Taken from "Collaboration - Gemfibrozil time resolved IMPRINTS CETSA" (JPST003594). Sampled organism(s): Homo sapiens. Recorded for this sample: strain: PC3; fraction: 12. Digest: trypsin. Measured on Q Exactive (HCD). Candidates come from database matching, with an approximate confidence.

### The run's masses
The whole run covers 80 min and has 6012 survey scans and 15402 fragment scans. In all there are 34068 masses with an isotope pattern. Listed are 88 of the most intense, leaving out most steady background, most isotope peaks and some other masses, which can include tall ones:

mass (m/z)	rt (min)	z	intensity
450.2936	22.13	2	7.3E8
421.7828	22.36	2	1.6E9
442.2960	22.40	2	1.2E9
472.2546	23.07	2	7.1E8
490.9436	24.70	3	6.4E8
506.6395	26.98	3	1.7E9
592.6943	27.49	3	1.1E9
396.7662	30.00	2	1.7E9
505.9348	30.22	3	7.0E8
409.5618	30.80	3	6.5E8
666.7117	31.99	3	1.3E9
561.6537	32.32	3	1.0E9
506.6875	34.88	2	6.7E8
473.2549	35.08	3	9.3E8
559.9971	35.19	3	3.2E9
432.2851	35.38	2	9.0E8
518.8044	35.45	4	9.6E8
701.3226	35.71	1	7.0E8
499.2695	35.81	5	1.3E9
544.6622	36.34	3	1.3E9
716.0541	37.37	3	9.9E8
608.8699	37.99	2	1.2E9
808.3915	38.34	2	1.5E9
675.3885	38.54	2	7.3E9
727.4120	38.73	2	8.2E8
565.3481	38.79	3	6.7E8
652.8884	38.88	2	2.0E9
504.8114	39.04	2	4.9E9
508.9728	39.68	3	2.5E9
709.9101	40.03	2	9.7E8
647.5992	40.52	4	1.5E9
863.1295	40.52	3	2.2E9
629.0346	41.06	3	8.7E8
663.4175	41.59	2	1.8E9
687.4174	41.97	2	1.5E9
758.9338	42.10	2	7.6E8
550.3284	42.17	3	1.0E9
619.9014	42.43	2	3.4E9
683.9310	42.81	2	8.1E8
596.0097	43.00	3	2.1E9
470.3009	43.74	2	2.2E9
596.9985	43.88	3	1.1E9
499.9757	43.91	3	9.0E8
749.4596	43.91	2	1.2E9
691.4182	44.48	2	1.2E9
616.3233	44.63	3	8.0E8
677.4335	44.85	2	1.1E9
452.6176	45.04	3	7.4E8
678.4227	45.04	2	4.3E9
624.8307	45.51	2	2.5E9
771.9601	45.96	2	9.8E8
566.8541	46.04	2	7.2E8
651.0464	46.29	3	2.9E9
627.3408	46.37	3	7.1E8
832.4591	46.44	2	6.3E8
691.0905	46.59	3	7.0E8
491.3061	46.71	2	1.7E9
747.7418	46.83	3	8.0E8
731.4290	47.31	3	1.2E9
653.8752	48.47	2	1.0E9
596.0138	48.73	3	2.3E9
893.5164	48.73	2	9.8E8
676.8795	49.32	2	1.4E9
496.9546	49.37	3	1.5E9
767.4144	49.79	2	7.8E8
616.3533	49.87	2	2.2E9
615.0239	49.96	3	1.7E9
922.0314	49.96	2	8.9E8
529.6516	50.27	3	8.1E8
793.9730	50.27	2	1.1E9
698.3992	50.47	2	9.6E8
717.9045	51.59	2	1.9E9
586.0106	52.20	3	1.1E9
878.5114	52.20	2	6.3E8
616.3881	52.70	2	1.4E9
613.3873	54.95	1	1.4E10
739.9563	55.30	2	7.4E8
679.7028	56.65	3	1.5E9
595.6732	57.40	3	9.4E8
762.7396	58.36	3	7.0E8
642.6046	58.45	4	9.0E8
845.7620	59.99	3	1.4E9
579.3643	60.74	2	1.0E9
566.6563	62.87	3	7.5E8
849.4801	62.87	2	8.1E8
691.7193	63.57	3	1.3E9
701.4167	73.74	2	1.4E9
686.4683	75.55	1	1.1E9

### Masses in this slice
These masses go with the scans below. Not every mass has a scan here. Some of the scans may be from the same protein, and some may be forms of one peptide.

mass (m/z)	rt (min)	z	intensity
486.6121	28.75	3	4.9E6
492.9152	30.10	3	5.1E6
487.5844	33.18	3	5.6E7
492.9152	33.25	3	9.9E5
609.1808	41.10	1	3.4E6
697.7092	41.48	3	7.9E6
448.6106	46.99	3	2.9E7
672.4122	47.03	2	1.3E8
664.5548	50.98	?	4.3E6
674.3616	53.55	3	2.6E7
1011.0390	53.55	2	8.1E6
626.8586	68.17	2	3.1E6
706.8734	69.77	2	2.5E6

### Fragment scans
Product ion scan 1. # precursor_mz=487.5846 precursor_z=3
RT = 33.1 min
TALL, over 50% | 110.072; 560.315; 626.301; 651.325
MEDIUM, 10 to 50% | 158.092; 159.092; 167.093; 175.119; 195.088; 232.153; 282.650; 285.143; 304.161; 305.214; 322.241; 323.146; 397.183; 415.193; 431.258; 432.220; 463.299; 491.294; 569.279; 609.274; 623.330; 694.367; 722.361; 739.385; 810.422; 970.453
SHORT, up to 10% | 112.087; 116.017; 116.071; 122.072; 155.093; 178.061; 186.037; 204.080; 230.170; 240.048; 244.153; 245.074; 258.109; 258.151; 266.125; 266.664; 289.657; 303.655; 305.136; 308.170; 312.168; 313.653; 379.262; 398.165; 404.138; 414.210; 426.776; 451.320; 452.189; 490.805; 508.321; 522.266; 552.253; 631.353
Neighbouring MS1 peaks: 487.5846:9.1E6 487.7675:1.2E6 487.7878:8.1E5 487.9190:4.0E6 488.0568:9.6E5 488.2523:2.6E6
Labelled peaks:
110.072  H immonium
112.087  R-NH3 immonium
158.092  y1-NH3
159.092  W immonium
167.093  GH-CO internal
175.119  y1
195.088  GH internal
258.109  QE internal
266.125  HQ internal
285.143  y4++
304.161  y2
305.214  tag ion
308.170  IGH internal
313.653  y5++
323.146  GHQ internal
414.210  y3-H2O
415.193  y3-NH3
432.220  y3
452.189  GHQE internal
463.299  a1
491.294  b1
552.253  y4-NH3
569.279  y4
609.274  y5-NH3
623.330  a2
626.301  y5
651.325  b2
694.367  a3
722.361  b3
739.385  y6
810.422  y7
970.453  y8
Potential peptides:
- (tmtpro)-WC(cam)AIGHQER, confident, 99%
Protein: Serotransferrin (TF, Q29443, Bos taurus), a common contaminant

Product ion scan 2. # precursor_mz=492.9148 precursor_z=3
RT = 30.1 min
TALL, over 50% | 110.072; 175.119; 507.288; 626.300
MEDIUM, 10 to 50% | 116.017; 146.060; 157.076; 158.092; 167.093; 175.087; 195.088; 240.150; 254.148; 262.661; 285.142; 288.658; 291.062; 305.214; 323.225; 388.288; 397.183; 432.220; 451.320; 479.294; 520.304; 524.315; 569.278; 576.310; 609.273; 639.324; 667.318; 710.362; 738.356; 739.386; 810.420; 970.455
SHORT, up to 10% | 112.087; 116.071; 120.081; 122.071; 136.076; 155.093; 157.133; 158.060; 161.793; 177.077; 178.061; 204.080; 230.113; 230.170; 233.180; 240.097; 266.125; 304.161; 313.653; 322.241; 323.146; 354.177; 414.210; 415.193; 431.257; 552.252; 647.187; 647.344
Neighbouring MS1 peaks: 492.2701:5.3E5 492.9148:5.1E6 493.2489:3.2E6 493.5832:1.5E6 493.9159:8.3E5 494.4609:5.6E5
Compared with scan 1, this peptide measures about 15.99 Da heavier. Shared peaks include that scan's y3, y4, y4++, y5, y5++, y6, y7 and y8. Shifted by that mass: scan 1's b1 to 507.288, b2 to 667.318, b3 to 738.356.
Labelled peaks:
110.072  H immonium
112.087  R-NH3 immonium
158.092  y1-NH3
167.093  GH-CO internal
175.119  y1
195.088  GH internal
266.125  HQ internal
285.142  y4++
304.161  y2
305.214  tag ion
313.653  y5++
323.146  GHQ internal
414.210  y3-H2O
415.193  y3-NH3
432.220  y3
479.294  a1
507.288  b1
552.252  y4-NH3
569.278  y4
609.273  y5-NH3
626.300  y5
639.324  a2
667.318  b2
710.362  a3
738.356  b3
739.386  y6
810.420  y7
970.455  y8
Potential peptides:
- (tmtpro)-W(ox)C(cam)AIGHQER, probable, 90%
Protein: Serotransferrin (TF, Q29443, Bos taurus), a common contaminant

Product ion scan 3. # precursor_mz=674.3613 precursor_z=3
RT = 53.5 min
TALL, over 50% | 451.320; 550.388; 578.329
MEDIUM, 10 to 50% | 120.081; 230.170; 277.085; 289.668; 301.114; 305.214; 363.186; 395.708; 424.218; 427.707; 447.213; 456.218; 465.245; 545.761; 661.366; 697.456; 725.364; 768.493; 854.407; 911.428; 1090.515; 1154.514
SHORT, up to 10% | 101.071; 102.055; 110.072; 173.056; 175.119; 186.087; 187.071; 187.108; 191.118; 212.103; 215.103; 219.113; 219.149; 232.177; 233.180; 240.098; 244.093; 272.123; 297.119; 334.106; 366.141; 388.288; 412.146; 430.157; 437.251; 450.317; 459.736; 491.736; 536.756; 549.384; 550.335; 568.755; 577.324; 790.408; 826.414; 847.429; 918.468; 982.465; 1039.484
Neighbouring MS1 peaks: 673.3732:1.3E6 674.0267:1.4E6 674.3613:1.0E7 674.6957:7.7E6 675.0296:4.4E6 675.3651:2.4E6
Labelled peaks:
102.055  E immonium
120.081  F immonium
173.056  GD internal
186.087  GAG internal
187.071  EG internal
187.108  DV-CO internal
191.118  AF-CO internal
215.103  DV internal
219.113  AF internal
244.093  AGD internal
272.123  GDV internal
277.085  M(ox)E internal
301.114  GAGD internal
305.214  tag ion
334.106  M(ox)EG internal
437.251  a1
451.320  y1
465.245  b1
550.335  a2
550.388  y2
578.329  b2
661.366  b3-CH4SO
697.456  y3
725.364  b3
768.493  y4
790.408  b4-CH4SO
826.414  a4
847.429  b5-CH4SO
854.407  b4
911.428  b5
918.468  b6-CH4SO
982.465  b6
1039.484  b7
1090.515  b8-CH4SO
1154.514  b8
Potential peptides:
- (tmtpro)-C(cam)LM(ox)EGAGDVAFVK(tmtpro), confident, 99%
Protein: Serotransferrin (TF, Q29443, Bos taurus), a common contaminant

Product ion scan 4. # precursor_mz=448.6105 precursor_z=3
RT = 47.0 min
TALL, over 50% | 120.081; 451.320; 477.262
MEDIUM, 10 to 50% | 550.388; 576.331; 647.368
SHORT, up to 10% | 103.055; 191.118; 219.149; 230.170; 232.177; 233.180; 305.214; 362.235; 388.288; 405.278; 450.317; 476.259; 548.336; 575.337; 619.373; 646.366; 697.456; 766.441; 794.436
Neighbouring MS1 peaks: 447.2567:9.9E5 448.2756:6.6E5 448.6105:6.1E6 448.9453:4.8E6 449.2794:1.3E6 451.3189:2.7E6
Relative to scan 3, this peptide measures about 677.25 Da lighter. The peaks in common include scan 3's y1, y2 and y3. Moved by the same mass: that scan's b7 to 362.235 (b1 here), b8 to 477.262 (b2 here).
Labelled peaks:
120.081  F immonium
305.214  tag ion
362.235  b1
451.320  y1
477.262  b2
548.336  a3
550.388  y2
576.331  b3
619.373  a4
647.368  b4
697.456  y3
766.441  a5
794.436  b5
Potential peptides:
- (tmtpro)-GDVAFVK(tmtpro), confident, 99%
Protein: Serotransferrin (TF, Q29443, Bos taurus) (or a close relative), a common contaminant

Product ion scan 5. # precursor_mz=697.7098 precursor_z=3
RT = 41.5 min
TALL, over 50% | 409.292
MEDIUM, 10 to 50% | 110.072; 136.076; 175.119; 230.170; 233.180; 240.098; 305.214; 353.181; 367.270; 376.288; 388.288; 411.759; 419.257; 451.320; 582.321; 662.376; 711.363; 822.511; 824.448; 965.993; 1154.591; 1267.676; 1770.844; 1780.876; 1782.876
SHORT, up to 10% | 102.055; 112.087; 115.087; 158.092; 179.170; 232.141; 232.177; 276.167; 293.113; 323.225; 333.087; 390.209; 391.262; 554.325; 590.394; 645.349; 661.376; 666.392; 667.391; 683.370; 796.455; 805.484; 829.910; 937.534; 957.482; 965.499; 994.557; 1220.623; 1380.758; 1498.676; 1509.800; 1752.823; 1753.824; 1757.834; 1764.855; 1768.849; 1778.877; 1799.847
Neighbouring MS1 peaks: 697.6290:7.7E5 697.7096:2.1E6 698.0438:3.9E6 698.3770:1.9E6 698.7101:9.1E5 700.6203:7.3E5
Labelled peaks:
102.055  E immonium
112.087  R-NH3 immonium
136.076  Y immonium
305.214  tag ion
333.087  C(cam)GD internal
391.262  a1
411.759  y4++
419.257  b1
451.320  y1
554.325  a2
582.321  b2
590.394  y2-NH3
683.370  a3
711.363  b3
796.455  a4
805.484  y4-NH3
822.511  y4
824.448  b4
937.534  b5
994.557  y6
1154.591  b7
1267.676  y8
1380.758  y9
1509.800  y10
Potential peptides:
- (tmtpro)-NYELLC(cam)GDNTRK(tmtpro), confident, 99%
Protein: Serotransferrin (TF, Q29443, Bos taurus), a common contaminant

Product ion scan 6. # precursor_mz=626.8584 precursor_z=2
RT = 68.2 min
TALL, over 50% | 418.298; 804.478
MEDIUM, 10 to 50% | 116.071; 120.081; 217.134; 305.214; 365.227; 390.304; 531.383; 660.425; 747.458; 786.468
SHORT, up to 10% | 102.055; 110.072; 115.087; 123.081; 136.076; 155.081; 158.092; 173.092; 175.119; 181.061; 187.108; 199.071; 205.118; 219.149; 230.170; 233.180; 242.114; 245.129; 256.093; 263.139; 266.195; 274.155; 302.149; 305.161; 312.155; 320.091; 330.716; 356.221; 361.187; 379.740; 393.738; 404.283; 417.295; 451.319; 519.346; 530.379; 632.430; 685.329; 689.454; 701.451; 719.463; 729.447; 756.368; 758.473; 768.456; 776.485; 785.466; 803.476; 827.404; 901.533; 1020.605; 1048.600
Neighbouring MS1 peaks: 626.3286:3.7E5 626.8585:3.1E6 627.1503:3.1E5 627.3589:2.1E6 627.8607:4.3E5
Labelled peaks:
102.055  E immonium
120.081  F immonium
155.081  GP internal
187.108  y2-H2O
205.118  y2
217.134  PF-CO internal
242.114  SGP internal
245.129  PF internal
302.149  GPF internal
305.214  tag ion
390.304  a1
418.298  b1
531.383  b2
632.430  a3
660.425  b3
719.463  a4
729.447  b4-H2O
747.458  b4
776.485  a5
786.468  b5-H2O
804.478  b5
901.533  b6
1020.605  a7
1048.600  b7
Potential peptides:
- (tmtpro)-ILESGPFVS, confident, 99%
Protein: Serotransferrin (TF, Q29443, Bos taurus), a common contaminant

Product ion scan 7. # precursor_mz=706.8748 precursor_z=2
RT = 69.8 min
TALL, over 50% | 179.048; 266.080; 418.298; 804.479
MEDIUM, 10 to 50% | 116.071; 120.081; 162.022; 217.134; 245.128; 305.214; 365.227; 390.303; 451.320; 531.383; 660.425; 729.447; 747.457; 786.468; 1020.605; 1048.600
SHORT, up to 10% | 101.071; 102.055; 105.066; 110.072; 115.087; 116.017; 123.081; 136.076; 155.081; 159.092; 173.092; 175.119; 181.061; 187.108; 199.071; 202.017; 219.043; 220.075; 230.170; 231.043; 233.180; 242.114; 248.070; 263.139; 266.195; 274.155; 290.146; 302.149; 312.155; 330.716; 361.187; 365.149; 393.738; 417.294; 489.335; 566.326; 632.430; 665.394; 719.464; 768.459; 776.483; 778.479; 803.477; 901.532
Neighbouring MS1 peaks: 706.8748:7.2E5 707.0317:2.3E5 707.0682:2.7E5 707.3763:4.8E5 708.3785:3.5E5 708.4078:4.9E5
Against scan 6, the neutral mass is about 160.03 Da heavier. Shared peaks include scan 6's b1, b2, b3, b4, b5, b6 and b7. Moved by the same mass: that scan's y2 to 365.149 (y3 here).
Labelled peaks:
102.055  E immonium
120.081  F immonium
155.081  GP internal
179.048  y1
187.108  VS internal
217.134  PF-CO internal
242.114  SGP internal
245.128  PF internal
248.070  y2-H2O
266.080  y2
302.149  GPF internal
305.214  tag ion
365.149  y3
390.303  a1
418.298  b1
531.383  b2
632.430  a3
660.425  b3
719.464  a4
729.447  b4-H2O
747.457  b4
776.483  a5
786.468  b5-H2O
804.479  b5
901.532  b6
1020.605  a7
1048.600  b7
Potential peptides:
- (tmtpro)-ILESGPFVSC(cam), confident, 99%
Protein: Serotransferrin (TF, Q29443, Bos taurus), a common contaminant

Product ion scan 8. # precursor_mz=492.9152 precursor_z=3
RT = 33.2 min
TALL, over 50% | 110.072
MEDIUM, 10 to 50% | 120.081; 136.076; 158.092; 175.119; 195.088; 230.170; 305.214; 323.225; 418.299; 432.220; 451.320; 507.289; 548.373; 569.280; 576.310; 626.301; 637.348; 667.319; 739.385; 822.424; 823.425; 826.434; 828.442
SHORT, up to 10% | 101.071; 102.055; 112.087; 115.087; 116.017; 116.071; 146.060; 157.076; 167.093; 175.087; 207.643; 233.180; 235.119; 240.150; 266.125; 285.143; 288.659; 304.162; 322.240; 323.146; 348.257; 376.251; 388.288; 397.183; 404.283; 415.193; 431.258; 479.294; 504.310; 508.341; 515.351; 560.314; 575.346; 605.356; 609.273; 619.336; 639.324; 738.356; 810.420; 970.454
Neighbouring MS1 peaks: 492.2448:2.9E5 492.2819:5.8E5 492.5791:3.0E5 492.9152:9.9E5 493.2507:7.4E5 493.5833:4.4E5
Same precursor as scan 2, but 3 min later. Recurring here: that scan's y2, y3, y4, y4++, y5, y6, y7 and y8.
Labelled peaks:
101.071  Q immonium
102.055  E immonium
110.072  H immonium
112.087  R-NH3 immonium
158.092  y1-NH3
167.093  GH-CO internal
175.119  y1
195.088  GH internal
266.125  HQ internal
285.143  y4++
304.162  y2
305.214  tag ion
323.146  GHQ internal
415.193  y3-NH3
432.220  y3
479.294  a1
507.289  b1
569.280  y4
609.273  y5-NH3
626.301  y5
639.324  a2
667.319  b2
738.356  b3
739.385  y6
810.420  y7
970.454  y8
Potential peptides:
- (tmtpro)-W(ox)C(cam)AIGHQER, probable, 90%
Protein: Serotransferrin (TF, Q29443, Bos taurus), a common contaminant

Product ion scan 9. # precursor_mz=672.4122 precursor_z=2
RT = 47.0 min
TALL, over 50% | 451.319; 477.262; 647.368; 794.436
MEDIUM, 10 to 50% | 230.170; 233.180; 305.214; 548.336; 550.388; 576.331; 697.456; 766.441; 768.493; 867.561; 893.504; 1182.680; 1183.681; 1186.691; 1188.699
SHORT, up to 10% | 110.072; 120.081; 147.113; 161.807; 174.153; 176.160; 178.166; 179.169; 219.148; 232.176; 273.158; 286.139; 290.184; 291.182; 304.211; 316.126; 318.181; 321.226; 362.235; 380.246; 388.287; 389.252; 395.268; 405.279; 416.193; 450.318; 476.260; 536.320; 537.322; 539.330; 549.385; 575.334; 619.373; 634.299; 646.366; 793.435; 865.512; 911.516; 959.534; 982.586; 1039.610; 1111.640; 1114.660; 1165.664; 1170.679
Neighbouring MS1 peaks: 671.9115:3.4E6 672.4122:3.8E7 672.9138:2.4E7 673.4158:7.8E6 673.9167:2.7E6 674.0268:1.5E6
Same neutral mass as scan 4, at another charge and at about the same time. Shared peaks include scan 4's b1, b2, b3, b4, b5, y1, y2 and y3.
Labelled peaks:
120.081  F immonium
286.139  DVA internal
305.214  tag ion
318.181  VAF internal
362.235  b1
451.319  y1
477.262  b2
548.336  a3
550.388  y2
576.331  b3
619.373  a4
647.368  b4
697.456  y3
766.441  a5
768.493  y4
794.436  b5
865.512  a6
867.561  y5
893.504  b6
982.586  y6
Potential peptides:
- (tmtpro)-GDVAFVK(tmtpro), confident, 99%
Protein: Serotransferrin (TF, Q29443, Bos taurus) (or a close relative), a common contaminant

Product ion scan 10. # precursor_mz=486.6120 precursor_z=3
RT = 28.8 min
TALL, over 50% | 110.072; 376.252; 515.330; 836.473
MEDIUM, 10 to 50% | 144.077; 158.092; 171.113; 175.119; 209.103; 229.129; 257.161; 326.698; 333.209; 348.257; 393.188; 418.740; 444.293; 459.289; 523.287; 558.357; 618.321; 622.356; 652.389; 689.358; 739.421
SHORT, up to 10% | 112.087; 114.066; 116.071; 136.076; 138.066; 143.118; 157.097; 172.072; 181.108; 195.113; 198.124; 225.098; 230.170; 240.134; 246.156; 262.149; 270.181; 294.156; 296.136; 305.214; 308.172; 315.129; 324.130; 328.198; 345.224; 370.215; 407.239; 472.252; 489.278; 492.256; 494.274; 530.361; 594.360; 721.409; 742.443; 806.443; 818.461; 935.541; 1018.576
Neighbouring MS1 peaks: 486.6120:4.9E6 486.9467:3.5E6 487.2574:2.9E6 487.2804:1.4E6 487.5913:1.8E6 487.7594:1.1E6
Labelled peaks:
110.072  H immonium
112.087  R-NH3 immonium
143.118  AV-CO internal
158.092  y1-NH3
171.113  AV internal
175.119  y1
181.108  HA-CO internal
209.103  HA internal
225.098  SH internal
229.129  y2-NH3
246.156  y2
270.181  AVV internal
296.136  SHA internal
305.214  tag ion
308.172  HAV internal
326.698  y6++
328.198  y3-NH3
345.224  y3
348.257  a1
370.215  y7++
376.252  b1
393.188  PSHA internal
407.239  HAVV internal
418.740  y8++
444.293  y4
459.289  b2-CH4SO
472.252  b6++
492.256  PSHAV internal
515.330  y5
523.287  b2
558.357  b3-CH4SO
594.360  a3
622.356  b3
652.389  y6
721.409  y7-H2O
739.421  y7
742.443  b5-CH4SO
806.443  b5
818.461  y8-H2O
836.473  y8
935.541  y9
1018.576  y10-CH4SO
Potential peptides:
- (tmtpro)-AM(ox)VPSHAVVAR, confident, 99%
Protein: Serotransferrin (TF, Q29443, Bos taurus), a common contaminant

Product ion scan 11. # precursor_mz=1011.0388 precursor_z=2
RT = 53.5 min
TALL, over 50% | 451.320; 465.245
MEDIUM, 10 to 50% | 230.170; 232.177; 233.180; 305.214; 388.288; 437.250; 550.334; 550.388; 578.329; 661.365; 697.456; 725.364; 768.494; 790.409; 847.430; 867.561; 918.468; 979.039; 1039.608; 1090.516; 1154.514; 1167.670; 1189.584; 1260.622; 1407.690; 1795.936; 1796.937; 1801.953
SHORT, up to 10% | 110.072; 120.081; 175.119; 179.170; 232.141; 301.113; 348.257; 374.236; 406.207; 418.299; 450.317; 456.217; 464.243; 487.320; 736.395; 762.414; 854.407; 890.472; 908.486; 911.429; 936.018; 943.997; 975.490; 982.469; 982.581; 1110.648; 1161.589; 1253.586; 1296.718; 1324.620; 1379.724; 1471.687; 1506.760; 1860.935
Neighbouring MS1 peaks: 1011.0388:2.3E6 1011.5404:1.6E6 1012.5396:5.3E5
Same neutral mass as scan 3, in a different charge state and at about the same time. Shared peaks include scan 3's b4, b5, b6, b8, y1, y2, y3 and y4.
Labelled peaks:
120.081  F immonium
301.113  GAGD internal
305.214  tag ion
437.250  a1
451.320  y1
465.245  b1
550.334  a2
550.388  y2
578.329  b2
661.365  b3-CH4SO
697.456  y3
725.364  b3
768.494  y4
790.409  b4-CH4SO
847.430  b5-CH4SO
854.407  b4
867.561  y5
911.429  b5
918.468  b6-CH4SO
975.490  b7-CH4SO
979.039  parent-CH4SO++
982.469  b6
982.581  y6
1039.608  y7
1090.516  b8-CH4SO
1110.648  y8
1154.514  b8
1167.670  y9
1189.584  b9-CH4SO
1253.586  b9
1260.622  b10-CH4SO
1296.718  y10
1324.620  b10
1407.690  b11-CH4SO
1471.687  b11
1506.760  b12-CH4SO
Potential peptides:
- (tmtpro)-C(cam)LM(ox)EGAGDVAFVK(tmtpro), confident, 99%
Protein: Serotransferrin (TF, Q29443, Bos taurus), a common contaminant

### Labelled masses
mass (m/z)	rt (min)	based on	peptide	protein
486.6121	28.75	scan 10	(tmtpro)-AM(ox)VPSHAVVAR	TF of Bos taurus, a contaminant
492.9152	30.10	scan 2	(tmtpro)-W(ox)C(cam)AIGHQER	TF of Bos taurus, a contaminant
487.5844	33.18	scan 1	(tmtpro)-WC(cam)AIGHQER	TF of Bos taurus, a contaminant
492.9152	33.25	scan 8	(tmtpro)-W(ox)C(cam)AIGHQER	TF of Bos taurus, a contaminant
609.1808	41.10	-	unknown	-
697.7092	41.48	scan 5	(tmtpro)-NYELLC(cam)GDNTRK(tmtpro)	TF of Bos taurus, a contaminant
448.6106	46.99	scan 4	(tmtpro)-GDVAFVK(tmtpro)	TF of Bos taurus (or a close relative), a contaminant
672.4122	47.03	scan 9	(tmtpro)-GDVAFVK(tmtpro)	TF of Bos taurus (or a close relative), a contaminant
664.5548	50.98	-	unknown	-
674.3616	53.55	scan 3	(tmtpro)-C(cam)LM(ox)EGAGDVAFVK(tmtpro)	TF of Bos taurus, a contaminant
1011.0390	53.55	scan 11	(tmtpro)-C(cam)LM(ox)EGAGDVAFVK(tmtpro)	TF of Bos taurus, a contaminant
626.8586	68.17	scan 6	(tmtpro)-ILESGPFVS	TF of Bos taurus, a contaminant
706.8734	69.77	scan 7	(tmtpro)-ILESGPFVSC(cam)	TF of Bos taurus, a contaminant

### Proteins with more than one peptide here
- Scans 1, 2, 3, 4, 5, 6, 7, 8, 9, 10 and 11: 7 peptides of Serotransferrin (TF, Q29443, Bos taurus), a common contaminant. These scans cover residues 48-57, 217-229, 245-256, 267-277 and 366-374 of its 704 residues. 1 of the peptides could also come from a close relative.